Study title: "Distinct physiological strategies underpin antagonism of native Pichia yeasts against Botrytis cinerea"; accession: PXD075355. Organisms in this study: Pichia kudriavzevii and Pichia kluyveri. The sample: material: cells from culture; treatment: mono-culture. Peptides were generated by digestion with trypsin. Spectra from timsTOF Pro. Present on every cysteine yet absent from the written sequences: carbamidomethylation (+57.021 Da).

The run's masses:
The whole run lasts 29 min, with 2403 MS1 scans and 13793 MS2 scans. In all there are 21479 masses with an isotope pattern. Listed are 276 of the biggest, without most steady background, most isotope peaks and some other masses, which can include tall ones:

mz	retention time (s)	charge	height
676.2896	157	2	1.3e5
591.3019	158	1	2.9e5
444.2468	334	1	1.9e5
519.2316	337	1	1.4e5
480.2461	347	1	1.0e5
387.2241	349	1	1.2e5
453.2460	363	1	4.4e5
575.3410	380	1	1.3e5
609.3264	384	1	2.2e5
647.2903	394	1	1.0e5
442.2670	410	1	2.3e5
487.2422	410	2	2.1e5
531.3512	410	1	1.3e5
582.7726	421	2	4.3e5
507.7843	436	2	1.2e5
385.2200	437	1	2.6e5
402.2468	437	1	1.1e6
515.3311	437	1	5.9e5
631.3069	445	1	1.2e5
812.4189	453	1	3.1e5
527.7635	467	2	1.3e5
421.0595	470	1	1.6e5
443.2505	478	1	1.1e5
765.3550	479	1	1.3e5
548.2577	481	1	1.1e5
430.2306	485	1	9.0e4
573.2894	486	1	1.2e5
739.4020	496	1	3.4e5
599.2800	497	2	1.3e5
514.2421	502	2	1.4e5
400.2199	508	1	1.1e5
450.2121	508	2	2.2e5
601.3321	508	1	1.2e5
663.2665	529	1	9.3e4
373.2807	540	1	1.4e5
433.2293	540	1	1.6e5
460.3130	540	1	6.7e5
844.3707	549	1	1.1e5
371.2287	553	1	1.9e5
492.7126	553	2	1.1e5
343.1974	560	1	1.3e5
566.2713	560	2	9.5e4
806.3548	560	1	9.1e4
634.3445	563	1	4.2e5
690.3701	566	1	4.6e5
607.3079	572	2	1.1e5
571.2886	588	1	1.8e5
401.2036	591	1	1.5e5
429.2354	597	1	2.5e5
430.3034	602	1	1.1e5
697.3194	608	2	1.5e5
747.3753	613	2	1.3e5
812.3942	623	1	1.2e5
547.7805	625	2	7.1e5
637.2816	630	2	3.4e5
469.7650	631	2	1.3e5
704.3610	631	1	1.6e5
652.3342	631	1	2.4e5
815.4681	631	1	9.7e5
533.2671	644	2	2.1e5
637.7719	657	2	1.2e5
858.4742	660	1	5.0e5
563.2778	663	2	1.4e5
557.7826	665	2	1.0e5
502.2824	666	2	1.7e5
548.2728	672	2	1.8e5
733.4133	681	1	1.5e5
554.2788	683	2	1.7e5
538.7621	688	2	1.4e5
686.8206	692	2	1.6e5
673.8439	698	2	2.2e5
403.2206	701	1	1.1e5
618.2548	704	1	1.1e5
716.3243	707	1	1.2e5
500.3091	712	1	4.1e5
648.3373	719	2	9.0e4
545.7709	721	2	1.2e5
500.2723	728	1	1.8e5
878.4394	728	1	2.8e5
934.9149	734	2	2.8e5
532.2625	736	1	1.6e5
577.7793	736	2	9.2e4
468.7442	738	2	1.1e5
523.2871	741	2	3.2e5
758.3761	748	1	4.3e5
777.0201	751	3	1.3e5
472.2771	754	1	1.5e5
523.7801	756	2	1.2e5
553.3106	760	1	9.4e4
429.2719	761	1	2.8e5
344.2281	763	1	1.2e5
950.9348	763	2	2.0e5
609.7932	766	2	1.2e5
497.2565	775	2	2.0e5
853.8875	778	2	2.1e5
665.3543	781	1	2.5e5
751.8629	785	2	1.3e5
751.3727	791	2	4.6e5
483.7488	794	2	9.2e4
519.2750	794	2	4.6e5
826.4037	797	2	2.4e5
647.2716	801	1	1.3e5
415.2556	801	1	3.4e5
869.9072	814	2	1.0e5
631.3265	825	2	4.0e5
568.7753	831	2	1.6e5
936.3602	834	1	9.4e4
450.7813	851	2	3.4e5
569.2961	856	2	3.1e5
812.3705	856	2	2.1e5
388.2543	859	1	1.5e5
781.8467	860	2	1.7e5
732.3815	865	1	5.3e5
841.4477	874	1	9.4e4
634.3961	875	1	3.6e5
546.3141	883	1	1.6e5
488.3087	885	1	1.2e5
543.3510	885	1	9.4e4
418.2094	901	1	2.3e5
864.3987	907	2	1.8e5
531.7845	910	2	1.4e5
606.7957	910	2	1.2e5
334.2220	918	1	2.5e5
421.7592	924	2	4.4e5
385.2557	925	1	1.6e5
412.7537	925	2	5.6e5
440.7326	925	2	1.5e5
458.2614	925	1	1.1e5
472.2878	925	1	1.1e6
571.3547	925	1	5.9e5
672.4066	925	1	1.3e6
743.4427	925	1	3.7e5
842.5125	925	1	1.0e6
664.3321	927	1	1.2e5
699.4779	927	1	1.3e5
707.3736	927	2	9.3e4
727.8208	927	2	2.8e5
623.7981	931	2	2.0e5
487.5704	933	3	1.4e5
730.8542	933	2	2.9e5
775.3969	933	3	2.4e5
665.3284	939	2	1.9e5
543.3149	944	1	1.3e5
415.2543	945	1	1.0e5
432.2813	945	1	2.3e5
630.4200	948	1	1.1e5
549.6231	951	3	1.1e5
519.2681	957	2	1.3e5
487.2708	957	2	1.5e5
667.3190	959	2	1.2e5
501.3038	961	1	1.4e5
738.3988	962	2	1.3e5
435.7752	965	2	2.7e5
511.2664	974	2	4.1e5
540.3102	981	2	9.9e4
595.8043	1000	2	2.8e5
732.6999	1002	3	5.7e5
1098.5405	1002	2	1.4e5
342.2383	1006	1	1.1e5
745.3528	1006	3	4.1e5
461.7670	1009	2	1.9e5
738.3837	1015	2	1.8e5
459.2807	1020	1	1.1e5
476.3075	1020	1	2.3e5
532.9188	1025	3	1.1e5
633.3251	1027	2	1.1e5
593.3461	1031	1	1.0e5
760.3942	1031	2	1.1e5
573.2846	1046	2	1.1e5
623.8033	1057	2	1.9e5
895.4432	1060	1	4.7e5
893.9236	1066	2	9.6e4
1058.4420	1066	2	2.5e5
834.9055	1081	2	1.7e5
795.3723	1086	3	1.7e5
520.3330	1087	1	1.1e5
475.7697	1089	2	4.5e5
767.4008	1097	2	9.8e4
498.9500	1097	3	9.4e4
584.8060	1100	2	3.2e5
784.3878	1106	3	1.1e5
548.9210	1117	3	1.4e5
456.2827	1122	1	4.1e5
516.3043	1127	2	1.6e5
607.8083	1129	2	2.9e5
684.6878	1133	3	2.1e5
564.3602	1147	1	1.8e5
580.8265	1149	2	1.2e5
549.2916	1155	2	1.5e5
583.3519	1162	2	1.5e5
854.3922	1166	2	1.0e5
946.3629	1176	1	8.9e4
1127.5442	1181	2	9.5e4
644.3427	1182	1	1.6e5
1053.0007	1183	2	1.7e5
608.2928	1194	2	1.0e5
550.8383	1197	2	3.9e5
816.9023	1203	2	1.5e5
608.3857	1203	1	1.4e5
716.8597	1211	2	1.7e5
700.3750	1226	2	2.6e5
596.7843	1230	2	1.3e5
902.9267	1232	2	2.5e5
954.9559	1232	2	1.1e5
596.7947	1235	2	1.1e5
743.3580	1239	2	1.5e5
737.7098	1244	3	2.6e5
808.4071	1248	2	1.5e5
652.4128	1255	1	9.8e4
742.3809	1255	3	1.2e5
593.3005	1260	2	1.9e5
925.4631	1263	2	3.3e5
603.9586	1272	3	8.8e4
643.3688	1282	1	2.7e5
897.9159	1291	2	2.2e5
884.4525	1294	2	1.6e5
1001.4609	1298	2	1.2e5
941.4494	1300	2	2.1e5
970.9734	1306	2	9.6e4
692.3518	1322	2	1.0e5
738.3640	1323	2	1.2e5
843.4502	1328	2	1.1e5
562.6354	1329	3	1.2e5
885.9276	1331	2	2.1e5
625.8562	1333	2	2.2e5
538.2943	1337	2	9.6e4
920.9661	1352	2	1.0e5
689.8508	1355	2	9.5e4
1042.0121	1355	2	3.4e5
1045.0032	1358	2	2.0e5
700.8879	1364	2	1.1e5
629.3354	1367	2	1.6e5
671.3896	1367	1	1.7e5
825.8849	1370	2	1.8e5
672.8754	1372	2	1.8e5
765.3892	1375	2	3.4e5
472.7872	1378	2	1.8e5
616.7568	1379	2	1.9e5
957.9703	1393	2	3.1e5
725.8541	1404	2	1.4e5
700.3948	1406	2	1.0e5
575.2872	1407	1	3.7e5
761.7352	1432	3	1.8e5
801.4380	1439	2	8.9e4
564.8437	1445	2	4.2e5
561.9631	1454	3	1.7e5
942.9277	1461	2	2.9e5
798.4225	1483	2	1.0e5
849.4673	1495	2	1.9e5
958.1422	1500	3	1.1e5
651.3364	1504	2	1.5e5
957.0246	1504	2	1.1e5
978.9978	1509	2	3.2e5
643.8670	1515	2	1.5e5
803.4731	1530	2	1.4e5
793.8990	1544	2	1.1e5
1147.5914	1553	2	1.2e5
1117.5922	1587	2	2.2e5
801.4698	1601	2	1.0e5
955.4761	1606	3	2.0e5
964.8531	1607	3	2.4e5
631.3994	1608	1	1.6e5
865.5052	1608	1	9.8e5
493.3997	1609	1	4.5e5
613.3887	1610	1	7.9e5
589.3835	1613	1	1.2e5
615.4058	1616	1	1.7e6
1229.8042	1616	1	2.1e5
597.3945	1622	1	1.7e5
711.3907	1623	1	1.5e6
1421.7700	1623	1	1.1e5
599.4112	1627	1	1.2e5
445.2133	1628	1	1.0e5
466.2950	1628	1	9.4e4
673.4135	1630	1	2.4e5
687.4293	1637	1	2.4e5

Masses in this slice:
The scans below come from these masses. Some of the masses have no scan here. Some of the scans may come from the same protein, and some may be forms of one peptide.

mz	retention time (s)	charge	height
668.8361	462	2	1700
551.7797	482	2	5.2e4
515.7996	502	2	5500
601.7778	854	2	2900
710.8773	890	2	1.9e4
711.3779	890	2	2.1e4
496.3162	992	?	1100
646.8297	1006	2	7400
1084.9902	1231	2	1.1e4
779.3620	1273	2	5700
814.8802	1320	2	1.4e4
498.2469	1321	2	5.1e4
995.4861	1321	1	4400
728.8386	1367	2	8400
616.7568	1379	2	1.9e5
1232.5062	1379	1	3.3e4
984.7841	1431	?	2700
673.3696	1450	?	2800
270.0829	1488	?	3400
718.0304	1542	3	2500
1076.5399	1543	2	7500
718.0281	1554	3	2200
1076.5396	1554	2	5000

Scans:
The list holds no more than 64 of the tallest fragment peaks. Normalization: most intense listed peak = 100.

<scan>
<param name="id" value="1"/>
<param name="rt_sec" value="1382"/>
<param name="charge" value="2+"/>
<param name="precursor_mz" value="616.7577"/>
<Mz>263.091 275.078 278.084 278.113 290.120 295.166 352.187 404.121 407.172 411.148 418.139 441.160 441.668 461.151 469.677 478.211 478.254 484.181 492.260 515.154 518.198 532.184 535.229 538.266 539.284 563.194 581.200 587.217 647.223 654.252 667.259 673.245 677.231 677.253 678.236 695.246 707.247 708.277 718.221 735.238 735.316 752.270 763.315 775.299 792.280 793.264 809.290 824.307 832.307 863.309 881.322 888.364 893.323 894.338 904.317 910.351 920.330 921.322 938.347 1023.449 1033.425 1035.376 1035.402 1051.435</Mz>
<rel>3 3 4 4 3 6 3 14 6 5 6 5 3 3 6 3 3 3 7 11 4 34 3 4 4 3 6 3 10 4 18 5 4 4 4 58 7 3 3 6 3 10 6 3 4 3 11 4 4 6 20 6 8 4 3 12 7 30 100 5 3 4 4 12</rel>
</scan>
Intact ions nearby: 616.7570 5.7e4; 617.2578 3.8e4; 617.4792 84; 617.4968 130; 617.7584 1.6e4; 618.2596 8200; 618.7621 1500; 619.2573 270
Possible identities: {"NCEQYWGIY": 0.99}
Source protein: Cell surface mannoprotein MP65 (CAS74_000421, A0A1Z8JTV9)
Assigned peaks:
275.08	b2
295.17	y2
352.19	y3
404.12	b3
407.17	int. YWG
418.14	int. CEQ
478.21	int. QYW
515.15	b4-NH3
532.18	b4
535.23	int. QYWG
538.27	y4
581.20	int. CEQY
677.23	b5-H2O
695.25	b5
863.31	b6-H2O
881.32	b6
910.35	a7
920.33	b7-H2O
921.32	b7-NH3
938.35	b7
1033.43	b8-H2O
1051.44	b8

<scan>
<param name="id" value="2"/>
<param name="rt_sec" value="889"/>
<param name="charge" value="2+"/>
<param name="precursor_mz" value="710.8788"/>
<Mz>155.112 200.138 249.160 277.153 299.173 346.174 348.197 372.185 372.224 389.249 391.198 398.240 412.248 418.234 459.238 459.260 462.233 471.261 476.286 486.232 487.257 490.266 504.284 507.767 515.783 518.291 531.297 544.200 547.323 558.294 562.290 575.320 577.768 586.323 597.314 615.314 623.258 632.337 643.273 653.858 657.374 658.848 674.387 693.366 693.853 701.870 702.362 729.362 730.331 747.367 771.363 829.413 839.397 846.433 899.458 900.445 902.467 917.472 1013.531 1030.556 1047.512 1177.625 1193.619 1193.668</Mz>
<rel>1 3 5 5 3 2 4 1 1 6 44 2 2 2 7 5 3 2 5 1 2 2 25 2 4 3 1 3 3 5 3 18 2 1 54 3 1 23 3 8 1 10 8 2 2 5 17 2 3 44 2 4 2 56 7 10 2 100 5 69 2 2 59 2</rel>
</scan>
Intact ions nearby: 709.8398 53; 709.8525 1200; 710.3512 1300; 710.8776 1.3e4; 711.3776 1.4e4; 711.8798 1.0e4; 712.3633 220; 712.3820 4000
Possible identities: {"NIYLAVDNENKK": 0.99}
Source protein: Peptidase A1 domain-containing protein (C5L36_0B10650, A0A2U9R417)
Assigned peaks:
200.14	a2
249.16	int. IY-CO
277.15	int. IY
372.22	y3-NH3
389.25	y3
391.20	b3
459.24	y8++
476.29	a4
486.23	int. NENK
487.26	b4-NH3
504.28	b4
515.78	y9++
518.29	y4
547.32	a5
558.29	b5-NH3
575.32	b5
597.31	y10++
615.31	y5-NH3
632.34	y5
653.86	y11++
674.39	b6
701.87	precursor-H2O++
702.36	precursor-NH3++
729.36	y6-H2O
730.33	y6-NH3
747.37	y6
829.41	y7-NH3
846.43	y7
899.46	y8-H2O
900.45	y8-NH3
917.47	y8
1013.53	y9-NH3
1030.56	y9
1193.62	y10

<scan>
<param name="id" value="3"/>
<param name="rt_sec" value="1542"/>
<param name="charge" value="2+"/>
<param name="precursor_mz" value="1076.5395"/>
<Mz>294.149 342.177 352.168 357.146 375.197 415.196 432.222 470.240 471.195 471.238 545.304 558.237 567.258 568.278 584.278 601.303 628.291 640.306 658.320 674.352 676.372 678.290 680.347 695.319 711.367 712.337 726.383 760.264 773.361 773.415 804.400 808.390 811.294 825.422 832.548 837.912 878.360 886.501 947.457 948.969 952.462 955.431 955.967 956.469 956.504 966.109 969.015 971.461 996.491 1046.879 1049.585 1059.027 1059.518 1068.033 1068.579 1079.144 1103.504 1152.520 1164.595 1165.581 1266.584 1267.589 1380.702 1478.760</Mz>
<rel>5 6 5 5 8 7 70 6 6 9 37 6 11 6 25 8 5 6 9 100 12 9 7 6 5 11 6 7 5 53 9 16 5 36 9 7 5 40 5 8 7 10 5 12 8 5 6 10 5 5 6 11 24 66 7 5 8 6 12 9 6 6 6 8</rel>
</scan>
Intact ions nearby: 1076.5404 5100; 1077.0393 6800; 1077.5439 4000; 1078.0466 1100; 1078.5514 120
Possible identities: {"LQNNNQLYDYLVEIGNNK": 0.99}
Source protein: Peptidase A1 domain-containing protein (C5L36_0B10650, A0A2U9R417)
Assigned peaks:
375.20	y3
415.20	y4-NH3
432.22	y4
470.24	b4
471.20	int. QNNN
545.30	y5
567.26	b5-NH3
584.28	b5
674.35	y6
695.32	b6-NH3
712.34	b6
773.42	y7
808.39	b7-NH3
825.42	b7
886.50	y8
947.46	y16-NH3++
955.97	y16++
956.47	y16++ M+1
971.46	b8-NH3
1068.03	precursor-NH3++
1103.50	b9
1164.60	y10
1266.58	b10
1267.59	b10 M+1

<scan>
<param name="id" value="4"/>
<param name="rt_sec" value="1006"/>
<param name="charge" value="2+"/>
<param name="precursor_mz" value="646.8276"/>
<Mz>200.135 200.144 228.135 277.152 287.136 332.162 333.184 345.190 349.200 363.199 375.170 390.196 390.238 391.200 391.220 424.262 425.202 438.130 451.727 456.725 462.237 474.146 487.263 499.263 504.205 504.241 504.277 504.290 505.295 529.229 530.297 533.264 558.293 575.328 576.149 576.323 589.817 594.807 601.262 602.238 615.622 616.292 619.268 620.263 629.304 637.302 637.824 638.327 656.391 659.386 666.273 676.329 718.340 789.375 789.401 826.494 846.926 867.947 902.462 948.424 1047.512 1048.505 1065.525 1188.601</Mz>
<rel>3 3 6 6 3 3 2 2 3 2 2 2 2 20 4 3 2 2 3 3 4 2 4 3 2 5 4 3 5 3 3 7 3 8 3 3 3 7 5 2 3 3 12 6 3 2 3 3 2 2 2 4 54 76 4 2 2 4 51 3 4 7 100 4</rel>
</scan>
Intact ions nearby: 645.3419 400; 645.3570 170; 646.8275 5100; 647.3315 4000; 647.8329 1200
Compared with scan 2, this peptide measures about 128.10 Da lighter. Recurring here: scan 2's b3, b4 and b5. Moved by the same mass: that scan's y4 to 390.20 (y3 here), y5 to 504.24 (y4 here), y6 to 619.27 (y5 here), y7 to 718.34 (y6 here), y8 to 789.38 (y7 here).
Possible identities: {"NIYLAVDNENK": 0.99}
Source protein: Peptidase A1 domain-containing protein (C5L36_0B10650, A0A2U9R417)
Assigned peaks:
200.14	a2
228.14	b2
363.20	a3
390.20	y3
390.24	int. IYL
391.20	b3
451.73	y8++
487.26	b4-NH3
504.24	y4
504.28	b4
533.26	y9++
558.29	b5-NH3
575.33	b5
589.82	y10++
601.26	y5-H2O
602.24	y5-NH3
619.27	y5
637.82	precursor-H2O++
638.33	precursor-NH3++
718.34	y6
789.38	y7
789.40	b7
902.46	y8
1047.51	y9-H2O
1048.51	y9-NH3
1065.53	y9

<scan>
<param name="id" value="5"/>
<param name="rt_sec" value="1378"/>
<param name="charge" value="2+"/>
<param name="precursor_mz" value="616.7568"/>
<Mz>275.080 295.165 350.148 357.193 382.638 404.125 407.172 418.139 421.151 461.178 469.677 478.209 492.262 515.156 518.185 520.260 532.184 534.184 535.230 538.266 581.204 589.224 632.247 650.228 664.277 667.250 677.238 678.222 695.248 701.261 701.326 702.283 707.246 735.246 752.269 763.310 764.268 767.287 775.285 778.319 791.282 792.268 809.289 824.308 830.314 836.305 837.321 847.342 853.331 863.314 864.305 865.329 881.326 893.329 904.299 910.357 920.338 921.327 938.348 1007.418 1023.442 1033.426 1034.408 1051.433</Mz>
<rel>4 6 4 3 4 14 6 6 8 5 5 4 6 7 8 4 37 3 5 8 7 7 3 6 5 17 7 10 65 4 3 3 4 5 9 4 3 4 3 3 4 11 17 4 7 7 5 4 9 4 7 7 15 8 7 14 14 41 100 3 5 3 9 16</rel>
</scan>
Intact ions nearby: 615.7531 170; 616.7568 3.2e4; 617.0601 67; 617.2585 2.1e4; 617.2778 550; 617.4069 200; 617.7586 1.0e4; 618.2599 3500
Same precursor as scan 1 and at about the same time. The peaks in common include that scan's b3, b4, b5, b6, b7, b8, y2 and y4.
Possible identities: {"NCEQYWGIY": 0.99}
Source protein: Cell surface mannoprotein MP65 (CAS74_000421, A0A1Z8JTV9)
Assigned peaks:
275.08	b2
295.17	y2
350.15	int. YW
357.19	int. WGI
404.13	b3
407.17	int. YWG
418.14	int. CEQ
478.21	int. QYW
515.16	b4-NH3
520.26	y4-H2O
532.18	b4
535.23	int. QYWG
538.27	y4
581.20	int. CEQY
667.25	a5
677.24	b5-H2O
678.22	b5-NH3
695.25	b5
701.33	y5
853.33	a6
863.31	b6-H2O
864.31	b6-NH3
881.33	b6
910.36	a7
920.34	b7-H2O
921.33	b7-NH3
938.35	b7
1023.44	a8
1033.43	b8-H2O
1034.41	b8-NH3
1051.43	b8

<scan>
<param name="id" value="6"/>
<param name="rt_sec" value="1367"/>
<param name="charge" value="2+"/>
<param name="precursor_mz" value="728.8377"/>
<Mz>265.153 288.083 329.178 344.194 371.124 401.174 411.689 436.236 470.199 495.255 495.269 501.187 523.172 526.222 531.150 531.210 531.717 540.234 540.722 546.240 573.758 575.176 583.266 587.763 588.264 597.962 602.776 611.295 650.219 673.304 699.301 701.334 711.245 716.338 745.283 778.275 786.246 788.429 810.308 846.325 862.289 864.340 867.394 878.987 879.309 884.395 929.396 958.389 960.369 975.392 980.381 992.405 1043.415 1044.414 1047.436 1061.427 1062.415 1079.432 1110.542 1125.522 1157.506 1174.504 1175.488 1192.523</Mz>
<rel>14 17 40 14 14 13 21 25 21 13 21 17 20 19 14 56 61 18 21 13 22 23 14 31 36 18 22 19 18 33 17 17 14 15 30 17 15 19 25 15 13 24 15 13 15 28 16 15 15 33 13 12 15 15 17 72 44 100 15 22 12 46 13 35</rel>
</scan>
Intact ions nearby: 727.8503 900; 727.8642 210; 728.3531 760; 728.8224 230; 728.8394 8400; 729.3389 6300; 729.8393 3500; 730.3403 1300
Possible identities: {"SIQTTCGDDTIVF": 0.50}
Source protein: Cell surface mannoprotein MP65 (CAS74_000421, A0A1Z8JTV9), if the peptide is right
Assigned peaks:
265.15	y2
288.08	int. GDD
329.18	b3
673.30	b6-H2O
846.33	b8-NH3
960.37	b9-H2O
1061.43	b10-H2O
1062.42	b10-NH3
1079.43	b10
1174.50	b11-H2O
1175.49	b11-NH3
1192.52	b11

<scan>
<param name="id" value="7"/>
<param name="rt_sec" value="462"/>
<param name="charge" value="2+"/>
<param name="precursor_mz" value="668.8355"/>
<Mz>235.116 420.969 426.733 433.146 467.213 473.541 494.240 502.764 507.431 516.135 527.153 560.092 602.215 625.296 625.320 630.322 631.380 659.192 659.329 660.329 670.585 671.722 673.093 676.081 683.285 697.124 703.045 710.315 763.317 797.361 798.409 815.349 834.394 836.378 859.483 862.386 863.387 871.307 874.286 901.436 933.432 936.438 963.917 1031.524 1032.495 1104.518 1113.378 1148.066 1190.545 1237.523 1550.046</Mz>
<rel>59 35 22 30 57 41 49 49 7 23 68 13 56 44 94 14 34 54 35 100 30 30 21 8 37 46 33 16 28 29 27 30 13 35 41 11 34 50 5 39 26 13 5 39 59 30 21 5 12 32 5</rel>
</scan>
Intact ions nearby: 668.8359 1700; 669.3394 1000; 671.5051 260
Possible identities: {"PHAGDNNGVAVASK": 0.99}
Source protein: Cell surface mannoprotein MP65 (CAS74_000421, A0A1Z8JTV9)
Assigned peaks:
235.12	b2
467.21	b10++
631.38	y7
660.33	precursor-NH3++
763.32	b8
834.39	a9
859.48	y9
862.39	b9
933.43	b10
1031.52	y11
1032.50	b11
1190.55	b13

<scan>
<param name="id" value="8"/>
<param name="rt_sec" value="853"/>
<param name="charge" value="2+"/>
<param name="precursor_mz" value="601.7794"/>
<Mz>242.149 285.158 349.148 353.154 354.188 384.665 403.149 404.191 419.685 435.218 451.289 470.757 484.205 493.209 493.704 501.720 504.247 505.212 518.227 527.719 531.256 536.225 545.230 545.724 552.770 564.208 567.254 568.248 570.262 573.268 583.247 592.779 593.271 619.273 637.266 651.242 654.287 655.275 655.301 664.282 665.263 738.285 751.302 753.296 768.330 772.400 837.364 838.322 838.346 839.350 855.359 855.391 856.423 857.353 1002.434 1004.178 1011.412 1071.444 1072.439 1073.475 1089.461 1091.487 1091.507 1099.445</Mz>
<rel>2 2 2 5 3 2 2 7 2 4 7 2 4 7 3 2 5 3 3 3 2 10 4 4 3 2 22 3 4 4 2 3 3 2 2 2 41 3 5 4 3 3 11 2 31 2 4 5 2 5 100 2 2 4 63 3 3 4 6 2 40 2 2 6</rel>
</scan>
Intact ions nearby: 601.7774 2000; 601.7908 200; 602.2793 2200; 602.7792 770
Possible identities: {"ISFSNSYNDR": 0.99}
Source protein: Peptidase A1 domain-containing protein (C5L36_0B10650, A0A2U9R417)
Assigned peaks:
384.67	y6++
404.19	y3
435.22	b4
493.21	y8-NH3++
501.72	y8++
531.26	b5-H2O
536.23	y9-H2O++
545.23	y9++
567.25	y4
592.78	precursor-H2O++
593.27	precursor-NH3++
619.27	b6-NH3
637.27	y5-NH3
654.29	y5
751.30	y6-NH3
768.33	y6
837.36	y7-H2O
838.32	y7-NH3
855.36	y7
1002.43	y8
1011.41	b9-NH3
1071.44	y9-H2O
1072.44	y9-NH3
1089.46	y9

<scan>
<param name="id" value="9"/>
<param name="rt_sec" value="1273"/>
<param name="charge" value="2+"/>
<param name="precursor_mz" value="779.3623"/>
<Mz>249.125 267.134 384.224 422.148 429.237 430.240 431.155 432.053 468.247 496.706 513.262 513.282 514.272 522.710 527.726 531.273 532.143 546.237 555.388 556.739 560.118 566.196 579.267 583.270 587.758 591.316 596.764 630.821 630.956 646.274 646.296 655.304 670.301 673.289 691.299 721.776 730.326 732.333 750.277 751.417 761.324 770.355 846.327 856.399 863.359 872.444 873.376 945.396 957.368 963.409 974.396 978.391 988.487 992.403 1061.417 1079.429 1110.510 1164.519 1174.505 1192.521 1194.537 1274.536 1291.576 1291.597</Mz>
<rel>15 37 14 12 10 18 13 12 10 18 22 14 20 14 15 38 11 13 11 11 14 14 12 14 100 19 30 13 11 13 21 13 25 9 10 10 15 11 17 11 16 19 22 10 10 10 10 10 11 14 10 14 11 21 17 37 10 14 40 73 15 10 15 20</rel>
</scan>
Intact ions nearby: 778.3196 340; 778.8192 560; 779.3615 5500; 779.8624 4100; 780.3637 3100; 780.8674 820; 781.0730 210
Possible identities: {"SIQTTCGDDTIVFT": 0.99}
Source protein: Cell surface mannoprotein MP65 (CAS74_000421, A0A1Z8JTV9)
Assigned peaks:
249.13	y2-H2O
267.13	y2
429.24	int. DTIV
513.26	b5-H2O
531.27	b5
673.29	b6-H2O
691.30	b6
730.33	b7-H2O
770.36	precursor-H2O++
846.33	b8-NH3
863.36	b8
978.39	b9
1061.42	b10-H2O
1079.43	b10
1164.52	a11
1174.51	b11-H2O
1192.52	b11
1274.54	b12-NH3
1291.58	b12

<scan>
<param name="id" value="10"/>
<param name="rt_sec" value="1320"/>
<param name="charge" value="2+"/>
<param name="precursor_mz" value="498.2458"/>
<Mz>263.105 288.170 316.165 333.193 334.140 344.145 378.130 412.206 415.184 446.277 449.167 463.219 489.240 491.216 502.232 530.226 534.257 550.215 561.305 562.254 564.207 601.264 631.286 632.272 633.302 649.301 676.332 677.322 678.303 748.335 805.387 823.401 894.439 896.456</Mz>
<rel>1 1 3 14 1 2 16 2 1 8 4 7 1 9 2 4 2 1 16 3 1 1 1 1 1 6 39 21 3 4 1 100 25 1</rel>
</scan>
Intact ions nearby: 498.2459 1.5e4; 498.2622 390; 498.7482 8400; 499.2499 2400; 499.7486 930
Possible identities: {"TAFDDLWK": 0.99}
Source protein: Cell surface mannoprotein MP65 (CAS74_000421, A0A1Z8JTV9)
Assigned peaks:
263.11	int. FD
316.17	y2-NH3
333.19	y2
334.14	int. AFD
344.15	int. DDL
378.13	int. FDD
412.21	y6++
446.28	y3
449.17	int. AFDD
489.24	precursor-H2O++
491.22	int. FDDL
530.23	int. DDLW
550.22	b5
561.31	y4
676.33	y5
805.39	y6-H2O
823.40	y6
894.44	y7

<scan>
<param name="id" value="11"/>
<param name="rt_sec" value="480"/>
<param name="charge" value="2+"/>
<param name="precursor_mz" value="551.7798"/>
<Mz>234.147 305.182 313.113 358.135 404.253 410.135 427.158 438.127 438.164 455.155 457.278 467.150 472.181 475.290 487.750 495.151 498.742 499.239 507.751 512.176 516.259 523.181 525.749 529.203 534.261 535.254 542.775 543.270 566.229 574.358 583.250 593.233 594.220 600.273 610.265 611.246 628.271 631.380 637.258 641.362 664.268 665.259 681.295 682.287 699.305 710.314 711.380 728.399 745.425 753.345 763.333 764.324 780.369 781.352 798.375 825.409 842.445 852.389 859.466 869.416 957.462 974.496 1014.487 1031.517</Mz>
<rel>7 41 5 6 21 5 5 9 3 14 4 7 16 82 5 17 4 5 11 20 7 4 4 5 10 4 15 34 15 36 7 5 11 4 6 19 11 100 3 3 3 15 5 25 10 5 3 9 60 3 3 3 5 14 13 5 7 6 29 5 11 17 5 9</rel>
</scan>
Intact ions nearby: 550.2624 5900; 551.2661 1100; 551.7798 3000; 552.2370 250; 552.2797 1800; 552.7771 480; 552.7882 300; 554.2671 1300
Against scan 7, the neutral mass is about 234.11 Da lighter. Shared peaks include that scan's y7, y9 and y11. Moved by the same mass: that scan's b8 to 529.20 (b6 here), b9 to 628.27 (b7 here), b10 to 699.31 (b8 here), b11 to 798.38 (b9 here).
Possible identities: {"AGDNNGVAVASK": 0.99}
Source protein: Cell surface mannoprotein MP65 (CAS74_000421, A0A1Z8JTV9)
Assigned peaks:
234.15	y2
305.18	y3
358.14	b4
404.25	y4
455.16	b5-NH3
457.28	y5-H2O
472.18	b5
475.29	y5
487.75	y10++
507.75	y11-NH3++
512.18	b6-NH3
516.26	y11++
529.20	b6
542.78	precursor-H2O++
543.27	precursor-NH3++
574.36	y6
600.27	a7
610.27	b7-H2O
611.25	b7-NH3
628.27	b7
631.38	y7
681.30	b8-H2O
682.29	b8-NH3
699.31	b8
728.40	y8-NH3
745.43	y8
780.37	b9-H2O
781.35	b9-NH3
798.38	b9
842.45	y9-NH3
852.39	b10-NH3
859.47	y9
869.42	b10
957.46	y10-NH3
974.50	y10
1014.49	y11-NH3
1031.52	y11

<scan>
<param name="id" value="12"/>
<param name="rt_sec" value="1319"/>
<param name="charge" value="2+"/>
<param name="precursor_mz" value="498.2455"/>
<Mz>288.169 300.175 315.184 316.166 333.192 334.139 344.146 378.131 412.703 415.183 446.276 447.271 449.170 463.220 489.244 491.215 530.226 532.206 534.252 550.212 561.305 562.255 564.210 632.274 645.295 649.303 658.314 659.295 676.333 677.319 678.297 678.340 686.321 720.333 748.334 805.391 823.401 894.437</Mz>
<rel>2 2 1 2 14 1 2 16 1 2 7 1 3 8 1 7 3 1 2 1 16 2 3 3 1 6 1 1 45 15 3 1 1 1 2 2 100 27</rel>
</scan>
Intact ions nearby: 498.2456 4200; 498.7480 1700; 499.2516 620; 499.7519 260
Same precursor as scan 10 and at about the same time. Shared peaks include scan 10's b5, y2, y3, y4, y5, y6 and y7.
Possible identities: {"TAFDDLWK": 0.99}
Source protein: Cell surface mannoprotein MP65 (CAS74_000421, A0A1Z8JTV9)
Assigned peaks:
315.18	y2-H2O
316.17	y2-NH3
333.19	y2
334.14	int. AFD
344.15	int. DDL
378.13	int. FDD
446.28	y3
449.17	int. AFDD
489.24	precursor-H2O++
491.22	int. FDDL
530.23	int. DDLW
532.21	b5-H2O
550.21	b5
561.31	y4
645.30	b6-H2O
658.31	y5-H2O
676.33	y5
805.39	y6-H2O
823.40	y6
894.44	y7

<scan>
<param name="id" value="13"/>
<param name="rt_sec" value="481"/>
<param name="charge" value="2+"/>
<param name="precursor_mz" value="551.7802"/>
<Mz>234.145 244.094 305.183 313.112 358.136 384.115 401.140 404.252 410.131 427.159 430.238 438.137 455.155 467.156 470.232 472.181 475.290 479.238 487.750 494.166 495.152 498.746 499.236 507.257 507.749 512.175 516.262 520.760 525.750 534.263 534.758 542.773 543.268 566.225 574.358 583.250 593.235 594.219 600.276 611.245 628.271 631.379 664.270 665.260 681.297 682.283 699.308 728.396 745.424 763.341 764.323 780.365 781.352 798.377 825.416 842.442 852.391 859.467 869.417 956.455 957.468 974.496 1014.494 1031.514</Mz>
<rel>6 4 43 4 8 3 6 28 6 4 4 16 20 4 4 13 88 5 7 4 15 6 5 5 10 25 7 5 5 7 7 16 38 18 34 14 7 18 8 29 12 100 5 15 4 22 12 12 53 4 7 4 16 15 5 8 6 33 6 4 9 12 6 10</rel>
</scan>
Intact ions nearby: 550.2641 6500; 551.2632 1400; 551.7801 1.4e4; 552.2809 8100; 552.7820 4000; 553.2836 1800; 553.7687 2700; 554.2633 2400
Same precursor as scan 11 and at about the same time. Shared peaks include scan 11's y6, y7, y8, y9, y10, y10++, y11 and y11++.
Possible identities: {"AGDNNGVAVASK": 0.99}
Source protein: Cell surface mannoprotein MP65 (CAS74_000421, A0A1Z8JTV9)
Assigned peaks:
234.15	y2
244.09	b3
305.18	y3
358.14	b4
401.14	int. GDNN
404.25	y4
430.24	y9++
455.16	b5-NH3
472.18	b5
475.29	y5
479.24	y10-NH3++
487.75	y10++
507.26	y11-H2O++
507.75	y11-NH3++
512.18	b6-NH3
516.26	y11++
542.77	precursor-H2O++
543.27	precursor-NH3++
574.36	y6
600.28	a7
611.25	b7-NH3
628.27	b7
631.38	y7
681.30	b8-H2O
682.28	b8-NH3
699.31	b8
728.40	y8-NH3
745.42	y8
780.37	b9-H2O
781.35	b9-NH3
798.38	b9
842.44	y9-NH3
852.39	b10-NH3
859.47	y9
869.42	b10
956.46	b11
957.47	y10-NH3
974.50	y10
1014.49	y11-NH3
1031.51	y11

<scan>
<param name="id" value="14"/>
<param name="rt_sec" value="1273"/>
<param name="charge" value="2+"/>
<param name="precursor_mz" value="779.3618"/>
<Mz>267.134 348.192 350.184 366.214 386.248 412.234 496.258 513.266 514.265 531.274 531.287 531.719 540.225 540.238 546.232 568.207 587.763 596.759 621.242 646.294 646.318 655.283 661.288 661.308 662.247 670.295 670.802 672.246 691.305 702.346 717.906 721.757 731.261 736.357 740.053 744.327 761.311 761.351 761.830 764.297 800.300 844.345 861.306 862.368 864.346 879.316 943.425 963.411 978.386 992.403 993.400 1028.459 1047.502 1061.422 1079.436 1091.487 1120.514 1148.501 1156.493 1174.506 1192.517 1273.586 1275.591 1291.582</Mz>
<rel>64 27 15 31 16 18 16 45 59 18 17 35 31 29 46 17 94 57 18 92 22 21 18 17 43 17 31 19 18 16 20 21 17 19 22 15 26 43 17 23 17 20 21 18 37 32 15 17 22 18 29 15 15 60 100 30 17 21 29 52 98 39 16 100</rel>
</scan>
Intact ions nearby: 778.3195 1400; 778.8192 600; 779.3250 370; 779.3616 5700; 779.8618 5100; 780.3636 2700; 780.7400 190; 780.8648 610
Same precursor as scan 9 and at about the same time. Recurring here: that scan's b5, b6, b9, b10, b11, b12 and y2.
Possible identities: {"SIQTTCGDDTIVFT": 0.90}
Source protein: Cell surface mannoprotein MP65 (CAS74_000421, A0A1Z8JTV9)
Assigned peaks:
267.13	y2
348.19	y3-H2O
513.27	b5-H2O
531.27	b5
691.31	b6
978.39	b9
1061.42	b10-H2O
1079.44	b10
1174.51	b11-H2O
1192.52	b11
1273.59	b12-H2O
1291.58	b12

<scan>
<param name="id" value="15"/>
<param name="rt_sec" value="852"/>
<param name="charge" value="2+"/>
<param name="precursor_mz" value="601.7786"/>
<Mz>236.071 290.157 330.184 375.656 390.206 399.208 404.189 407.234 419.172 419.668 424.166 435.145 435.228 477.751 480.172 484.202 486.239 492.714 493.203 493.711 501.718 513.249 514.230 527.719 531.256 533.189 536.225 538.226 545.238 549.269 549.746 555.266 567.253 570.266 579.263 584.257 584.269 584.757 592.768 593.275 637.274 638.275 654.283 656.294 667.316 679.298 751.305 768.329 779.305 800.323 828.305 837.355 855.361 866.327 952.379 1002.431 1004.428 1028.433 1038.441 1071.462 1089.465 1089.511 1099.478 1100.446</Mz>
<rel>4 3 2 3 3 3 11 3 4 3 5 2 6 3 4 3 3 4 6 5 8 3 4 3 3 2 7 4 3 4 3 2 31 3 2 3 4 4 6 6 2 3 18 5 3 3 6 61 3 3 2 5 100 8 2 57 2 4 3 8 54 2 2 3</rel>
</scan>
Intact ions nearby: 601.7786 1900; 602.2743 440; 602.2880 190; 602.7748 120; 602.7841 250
The same precursor as scan 8 and at about the same time. Recurring here: that scan's y4, y5, y6, y7, y8, y8++, y9 and y9++.
Possible identities: {"ISFSNSYNDR": 0.99}
Source protein: Peptidase A1 domain-containing protein (C5L36_0B10650, A0A2U9R417)
Assigned peaks:
330.18	b3-H2O
404.19	y3
419.67	y7-NH3++
435.23	b4
480.17	int. SYND
492.71	y8-H2O++
493.20	y8-NH3++
501.72	y8++
531.26	b5-H2O
536.23	y9-H2O++
545.24	y9++
549.27	b5
567.25	y4
592.77	precursor-H2O++
593.28	precursor-H2O++ M+1
654.28	y5
751.31	y6-NH3
768.33	y6
837.36	y7-H2O
855.36	y7
1002.43	y8
1028.43	b9
1071.46	y9-H2O
1089.47	y9

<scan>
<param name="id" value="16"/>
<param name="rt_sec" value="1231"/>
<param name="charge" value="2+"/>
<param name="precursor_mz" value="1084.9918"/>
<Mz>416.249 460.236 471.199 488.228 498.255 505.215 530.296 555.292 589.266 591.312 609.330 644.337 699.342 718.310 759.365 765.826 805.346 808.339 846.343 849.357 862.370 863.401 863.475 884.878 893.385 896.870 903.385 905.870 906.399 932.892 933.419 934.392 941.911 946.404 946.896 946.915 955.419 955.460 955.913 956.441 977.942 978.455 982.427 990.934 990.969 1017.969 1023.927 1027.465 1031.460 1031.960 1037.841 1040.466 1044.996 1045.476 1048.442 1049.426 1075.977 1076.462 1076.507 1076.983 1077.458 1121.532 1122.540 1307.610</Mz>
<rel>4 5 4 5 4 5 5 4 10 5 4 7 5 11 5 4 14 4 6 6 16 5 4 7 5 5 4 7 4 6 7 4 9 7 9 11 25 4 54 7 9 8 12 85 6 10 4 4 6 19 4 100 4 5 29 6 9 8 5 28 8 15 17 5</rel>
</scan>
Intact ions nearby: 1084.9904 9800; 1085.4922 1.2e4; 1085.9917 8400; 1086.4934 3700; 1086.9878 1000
Possible identities: {"DVLCTESGWPHAGDNNGVAVA": 0.99}
Source protein: Cell surface mannoprotein MP65 (CAS74_000421, A0A1Z8JTV9)
Assigned peaks:
416.25	y5
530.30	y6
589.27	b5
644.34	y7
718.31	b6
759.37	y8
805.35	b7
862.37	b8
896.87	b17-H2O++
905.87	b17++
946.40	b18-H2O++
946.90	b18-NH3++
955.42	b18++
955.91	b18++ M+1
977.94	y19++
982.43	b19-NH3++
990.93	b19++
1027.47	y20++
1031.46	b20-H2O++
1031.96	b20-NH3++
1040.47	b20++
1048.44	b9
1075.98	precursor-H2O++
1076.46	precursor-NH3++
1121.53	y12
1122.54	y12 M+1
1307.61	y13

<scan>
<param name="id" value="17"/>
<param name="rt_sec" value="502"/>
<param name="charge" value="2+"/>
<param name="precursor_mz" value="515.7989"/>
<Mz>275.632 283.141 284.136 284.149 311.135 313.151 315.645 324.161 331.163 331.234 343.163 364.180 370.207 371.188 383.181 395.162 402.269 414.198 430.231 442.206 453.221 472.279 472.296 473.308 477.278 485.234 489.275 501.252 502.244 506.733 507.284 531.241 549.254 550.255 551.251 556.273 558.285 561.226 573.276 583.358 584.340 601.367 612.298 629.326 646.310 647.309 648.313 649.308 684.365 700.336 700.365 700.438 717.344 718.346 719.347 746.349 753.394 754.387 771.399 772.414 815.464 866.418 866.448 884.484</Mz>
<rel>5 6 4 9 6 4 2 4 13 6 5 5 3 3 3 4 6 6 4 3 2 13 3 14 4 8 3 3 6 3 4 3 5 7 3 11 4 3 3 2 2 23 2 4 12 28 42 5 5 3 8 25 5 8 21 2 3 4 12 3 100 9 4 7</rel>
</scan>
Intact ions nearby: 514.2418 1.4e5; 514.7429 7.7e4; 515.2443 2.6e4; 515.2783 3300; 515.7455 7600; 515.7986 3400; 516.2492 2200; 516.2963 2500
Possible identities: {"SKDVQAAAIK": 0.99}
Source protein: Cell surface mannoprotein MP65 (CAS74_000421, A0A1Z8JTV9)
Assigned peaks:
313.15	b3-H2O
331.16	b3
331.23	y3
343.16	int. DVQ
370.21	int. VQAA
402.27	y4
414.20	int. DVQA
430.23	b4
472.28	y9++
473.31	y5
507.28	precursor-NH3++
558.29	b5
584.34	y6-NH3
601.37	y6
612.30	b6-NH3
629.33	b6
700.37	b7
700.44	y7
753.39	b8-H2O
771.40	b8
815.46	y8
884.48	b9

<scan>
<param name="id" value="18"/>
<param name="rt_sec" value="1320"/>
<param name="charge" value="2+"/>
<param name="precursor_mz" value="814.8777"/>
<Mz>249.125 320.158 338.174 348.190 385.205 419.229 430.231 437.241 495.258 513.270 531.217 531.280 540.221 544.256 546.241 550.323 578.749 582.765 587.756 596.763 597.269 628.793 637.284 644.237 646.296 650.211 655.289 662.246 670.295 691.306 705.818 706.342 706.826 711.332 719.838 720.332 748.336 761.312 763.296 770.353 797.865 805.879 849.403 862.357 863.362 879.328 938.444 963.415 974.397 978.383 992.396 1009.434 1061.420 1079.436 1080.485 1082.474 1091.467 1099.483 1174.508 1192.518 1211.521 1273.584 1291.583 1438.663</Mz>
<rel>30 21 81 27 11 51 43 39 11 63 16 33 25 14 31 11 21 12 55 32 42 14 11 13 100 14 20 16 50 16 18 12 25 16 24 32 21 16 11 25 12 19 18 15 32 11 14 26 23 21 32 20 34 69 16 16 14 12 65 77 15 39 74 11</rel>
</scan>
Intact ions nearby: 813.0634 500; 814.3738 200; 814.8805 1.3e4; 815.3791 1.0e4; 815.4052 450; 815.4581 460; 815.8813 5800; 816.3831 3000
Relative to scan 9, the neutral mass is about 71.03 Da heavier. Shared peaks include that scan's b5, b6, b8, b9, b10, b11 and b12. Shifted by that mass: that scan's y2 to 338.17 (y3 here).
Possible identities: {"SIQTTCGDDTIVFTA": 0.99}
Source protein: Cell surface mannoprotein MP65 (CAS74_000421, A0A1Z8JTV9)
Assigned peaks:
249.13	int. FT
320.16	y3-H2O
338.17	y3
348.19	int. VFT
419.23	y4-H2O
430.23	b4
437.24	y4
513.27	b5-H2O
531.28	b5
550.32	y5
691.31	b6
720.33	a7
748.34	b7
805.88	precursor-H2O++
863.36	b8
938.44	y9
978.38	b9
1061.42	b10-H2O
1079.44	b10
1080.49	y10-H2O
1174.51	b11-H2O
1192.52	b11
1273.58	b12-H2O
1291.58	b12
1438.66	b13

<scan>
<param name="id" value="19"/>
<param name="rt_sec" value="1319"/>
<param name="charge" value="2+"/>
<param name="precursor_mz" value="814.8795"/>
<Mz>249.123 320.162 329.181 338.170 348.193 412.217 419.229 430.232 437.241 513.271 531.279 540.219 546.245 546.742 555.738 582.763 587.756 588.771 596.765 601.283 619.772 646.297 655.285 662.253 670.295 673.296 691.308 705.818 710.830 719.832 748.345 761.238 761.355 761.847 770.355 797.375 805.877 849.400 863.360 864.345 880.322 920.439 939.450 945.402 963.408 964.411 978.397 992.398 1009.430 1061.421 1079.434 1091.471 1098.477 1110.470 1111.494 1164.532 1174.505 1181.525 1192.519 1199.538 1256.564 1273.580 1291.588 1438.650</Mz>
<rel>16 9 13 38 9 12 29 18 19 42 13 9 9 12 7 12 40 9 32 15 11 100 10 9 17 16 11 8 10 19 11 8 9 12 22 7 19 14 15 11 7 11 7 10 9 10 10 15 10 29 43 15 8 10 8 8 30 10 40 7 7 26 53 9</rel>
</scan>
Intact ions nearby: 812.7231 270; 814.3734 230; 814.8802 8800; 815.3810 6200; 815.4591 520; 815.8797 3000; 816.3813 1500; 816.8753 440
The same precursor as scan 18 and at about the same time. Recurring here: that scan's b8, b9, b10, b11, b12, b13, y3 and y4.
Possible identities: {"SIQTTCGDDTIVFTA": 0.99}
Source protein: Cell surface mannoprotein MP65 (CAS74_000421, A0A1Z8JTV9)
Assigned peaks:
249.12	int. FT
320.16	y3-H2O
329.18	b3
338.17	y3
348.19	int. VFT
412.22	b4-H2O
419.23	y4-H2O
430.23	b4
437.24	y4
513.27	b5-H2O
531.28	b5
673.30	b6-H2O
691.31	b6
805.88	precursor-H2O++
863.36	b8
920.44	y9-H2O
978.40	b9
1061.42	b10-H2O
1079.43	b10
1098.48	y10
1174.51	b11-H2O
1181.53	y11-H2O
1192.52	b11
1199.54	y11
1273.58	b12-H2O
1291.59	b12
1438.65	b13

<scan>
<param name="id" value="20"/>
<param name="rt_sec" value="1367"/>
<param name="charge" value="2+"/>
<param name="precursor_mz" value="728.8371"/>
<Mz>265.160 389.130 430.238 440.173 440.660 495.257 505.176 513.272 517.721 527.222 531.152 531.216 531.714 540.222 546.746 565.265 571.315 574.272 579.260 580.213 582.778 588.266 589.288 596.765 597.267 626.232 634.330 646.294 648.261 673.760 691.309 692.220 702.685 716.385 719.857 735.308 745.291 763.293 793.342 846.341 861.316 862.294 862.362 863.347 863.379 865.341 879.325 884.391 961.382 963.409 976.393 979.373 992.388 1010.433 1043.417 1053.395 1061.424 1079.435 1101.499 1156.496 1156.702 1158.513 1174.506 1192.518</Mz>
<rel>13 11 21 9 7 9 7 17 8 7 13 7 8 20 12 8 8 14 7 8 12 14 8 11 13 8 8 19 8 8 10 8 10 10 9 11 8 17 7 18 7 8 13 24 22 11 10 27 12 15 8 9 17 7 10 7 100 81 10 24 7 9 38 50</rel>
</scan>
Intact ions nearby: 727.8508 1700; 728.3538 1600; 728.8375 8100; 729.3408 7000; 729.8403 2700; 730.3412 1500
Against scan 14, the neutral mass is about 101.05 Da lighter. Recurring here: scan 14's b6, b10 and b11.
Possible identities: {"SIQTTCGDDTIVF": 0.90}
Source protein: Cell surface mannoprotein MP65 (CAS74_000421, A0A1Z8JTV9)
Assigned peaks:
389.13	int. GDDT
513.27	b5-H2O
691.31	b6
1061.42	b10-H2O
1079.44	b10
1174.51	b11-H2O
1192.52	b11

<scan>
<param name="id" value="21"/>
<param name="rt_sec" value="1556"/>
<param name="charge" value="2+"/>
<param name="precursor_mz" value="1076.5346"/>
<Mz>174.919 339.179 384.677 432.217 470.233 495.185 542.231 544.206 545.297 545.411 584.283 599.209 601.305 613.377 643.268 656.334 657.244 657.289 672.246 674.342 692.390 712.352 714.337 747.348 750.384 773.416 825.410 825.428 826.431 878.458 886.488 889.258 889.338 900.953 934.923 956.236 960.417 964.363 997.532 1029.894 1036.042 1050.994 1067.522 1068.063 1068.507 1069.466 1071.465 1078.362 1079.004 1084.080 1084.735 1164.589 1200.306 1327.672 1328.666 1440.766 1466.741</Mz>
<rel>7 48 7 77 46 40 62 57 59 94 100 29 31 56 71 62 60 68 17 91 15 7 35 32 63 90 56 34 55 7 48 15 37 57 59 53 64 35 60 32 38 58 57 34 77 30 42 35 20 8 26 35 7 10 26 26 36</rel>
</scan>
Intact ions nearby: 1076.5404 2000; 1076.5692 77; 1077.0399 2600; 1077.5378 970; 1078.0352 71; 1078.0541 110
Same precursor as scan 3 and at about the same time. Recurring here: that scan's b5, b7, y4, y5, y6, y7, y8 and y10.
Possible identities: {"LQNNNQLYDYLVEIGNNK": 0.99}
Source protein: Peptidase A1 domain-containing protein (C5L36_0B10650, A0A2U9R417)
Assigned peaks:
432.22	y4
470.23	b4
545.30	y5
584.28	b5
656.33	y6-H2O
674.34	y6
712.35	y12-NH3++
773.42	y7
825.43	b7
886.49	y8
1067.52	precursor-H2O++
1164.59	y10
1327.67	y11

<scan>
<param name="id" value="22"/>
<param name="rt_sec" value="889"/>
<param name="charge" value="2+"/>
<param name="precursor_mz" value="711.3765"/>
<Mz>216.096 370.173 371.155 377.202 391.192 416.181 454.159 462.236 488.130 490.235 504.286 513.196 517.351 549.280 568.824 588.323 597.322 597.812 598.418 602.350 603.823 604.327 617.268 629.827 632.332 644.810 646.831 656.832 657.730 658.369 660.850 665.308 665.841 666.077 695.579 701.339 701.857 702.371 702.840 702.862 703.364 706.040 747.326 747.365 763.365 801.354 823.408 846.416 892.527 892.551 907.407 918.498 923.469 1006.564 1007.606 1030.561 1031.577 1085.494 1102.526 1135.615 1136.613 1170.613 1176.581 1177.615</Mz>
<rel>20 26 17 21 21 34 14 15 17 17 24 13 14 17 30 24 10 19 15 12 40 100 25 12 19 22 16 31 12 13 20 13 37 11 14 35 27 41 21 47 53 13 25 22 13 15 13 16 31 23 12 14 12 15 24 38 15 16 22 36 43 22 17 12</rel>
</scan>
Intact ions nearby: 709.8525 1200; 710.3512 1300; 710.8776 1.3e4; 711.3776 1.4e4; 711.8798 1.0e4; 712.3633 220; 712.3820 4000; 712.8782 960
Possible identities: {"NIYLAVDNENKK isolated at M+1": 0.55}
Source protein: Peptidase A1 domain-containing protein (C5L36_0B10650, A0A2U9R417), if the peptide is right
Assigned peaks:
391.19	b3
504.29	b4
597.32	y10++
632.33	y5
701.86	precursor-H2O++
702.37	precursor-NH3++
747.37	y6
846.42	y7
1030.56	y9
1176.58	y10-NH3

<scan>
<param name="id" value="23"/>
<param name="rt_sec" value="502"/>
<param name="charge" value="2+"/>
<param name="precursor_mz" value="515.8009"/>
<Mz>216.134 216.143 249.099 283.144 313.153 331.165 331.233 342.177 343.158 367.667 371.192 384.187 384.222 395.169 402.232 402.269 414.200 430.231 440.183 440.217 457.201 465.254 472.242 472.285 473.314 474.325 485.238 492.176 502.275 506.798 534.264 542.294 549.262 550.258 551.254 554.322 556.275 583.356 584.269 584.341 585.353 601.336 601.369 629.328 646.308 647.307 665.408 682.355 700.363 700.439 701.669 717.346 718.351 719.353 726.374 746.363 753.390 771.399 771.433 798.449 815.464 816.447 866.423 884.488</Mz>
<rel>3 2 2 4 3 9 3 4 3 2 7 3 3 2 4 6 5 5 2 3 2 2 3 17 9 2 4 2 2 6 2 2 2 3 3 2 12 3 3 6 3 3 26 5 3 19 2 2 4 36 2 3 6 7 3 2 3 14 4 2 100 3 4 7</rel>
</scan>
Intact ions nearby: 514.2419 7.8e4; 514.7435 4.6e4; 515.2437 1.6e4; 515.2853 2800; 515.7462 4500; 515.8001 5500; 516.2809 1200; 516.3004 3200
Same precursor as scan 17 and at about the same time. Shared peaks include that scan's b9, y3, y4, y5, y6, y7, y8 and y9++.
Possible identities: {"SKDVQAAAIK": 0.99}
Source protein: Cell surface mannoprotein MP65 (CAS74_000421, A0A1Z8JTV9)
Assigned peaks:
216.13	b2
313.15	b3-H2O
331.17	b3
331.23	y3
342.18	b7-NH3++
402.27	y4
414.20	int. DVQA
430.23	b4
472.29	y9++
473.31	y5
506.80	precursor-H2O++
584.34	y6-NH3
601.34	a6
601.37	y6
629.33	b6
682.36	b7-H2O
700.36	b7
700.44	y7
753.39	b8-H2O
771.40	b8
798.45	y8-NH3
815.46	y8
884.49	b9

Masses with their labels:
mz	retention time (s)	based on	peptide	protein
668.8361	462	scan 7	PHAGDNNGVAVASK	Cell surface mannoprotein MP65 (A0A1Z8JTV9)
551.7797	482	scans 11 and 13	AGDNNGVAVASK	Cell surface mannoprotein MP65 (A0A1Z8JTV9)
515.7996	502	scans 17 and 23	SKDVQAAAIK	Cell surface mannoprotein MP65 (A0A1Z8JTV9)
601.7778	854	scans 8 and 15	ISFSNSYNDR	Peptidase A1 domain-containing protein (A0A2U9R417)
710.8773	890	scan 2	NIYLAVDNENKK	Peptidase A1 domain-containing protein (A0A2U9R417)
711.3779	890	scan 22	NIYLAVDNENKK isolated at M+1 (uncertain)	Peptidase A1 domain-containing protein (A0A2U9R417), if the peptide is right
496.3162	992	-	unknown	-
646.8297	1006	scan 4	NIYLAVDNENK	Peptidase A1 domain-containing protein (A0A2U9R417)
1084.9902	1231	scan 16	DVLCTESGWPHAGDNNGVAVA	Cell surface mannoprotein MP65 (A0A1Z8JTV9)
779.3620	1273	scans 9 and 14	SIQTTCGDDTIVFT	Cell surface mannoprotein MP65 (A0A1Z8JTV9)
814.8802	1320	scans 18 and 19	SIQTTCGDDTIVFTA	Cell surface mannoprotein MP65 (A0A1Z8JTV9)
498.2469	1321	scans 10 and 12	TAFDDLWK	Cell surface mannoprotein MP65 (A0A1Z8JTV9)
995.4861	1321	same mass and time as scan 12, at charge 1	TAFDDLWK	Cell surface mannoprotein MP65 (A0A1Z8JTV9)
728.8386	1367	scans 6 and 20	SIQTTCGDDTIVF	Cell surface mannoprotein MP65 (A0A1Z8JTV9)
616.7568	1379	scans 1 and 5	NCEQYWGIY	Cell surface mannoprotein MP65 (A0A1Z8JTV9)
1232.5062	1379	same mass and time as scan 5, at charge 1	NCEQYWGIY	Cell surface mannoprotein MP65 (A0A1Z8JTV9)
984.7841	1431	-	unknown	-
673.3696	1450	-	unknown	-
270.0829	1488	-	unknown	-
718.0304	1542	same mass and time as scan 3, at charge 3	LQNNNQLYDYLVEIGNNK	Peptidase A1 domain-containing protein (A0A2U9R417)
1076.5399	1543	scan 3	LQNNNQLYDYLVEIGNNK	Peptidase A1 domain-containing protein (A0A2U9R417)
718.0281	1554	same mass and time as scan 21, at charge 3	LQNNNQLYDYLVEIGNNK	Peptidase A1 domain-containing protein (A0A2U9R417)
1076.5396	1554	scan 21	LQNNNQLYDYLVEIGNNK	Peptidase A1 domain-containing protein (A0A2U9R417)

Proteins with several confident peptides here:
- Scans 1, 5, 7, 9, 10, 11, 12, 13, 14, 16, 17, 18, 19, 20 and 23: 9 peptides of Cell surface mannoprotein MP65 (CAS74_000421, A0A1Z8JTV9). These scans cover residues 412-463 and 469-477 of its 477 residues. Scan 6 may belong here too.
- Scans 2, 3, 4, 8, 15 and 21: 4 peptides of Peptidase A1 domain-containing protein (C5L36_0B10650, A0A2U9R417). These scans cover residues 56-73, 352-361 and 475-486 of its 722 residues. Scan 22 may belong here too.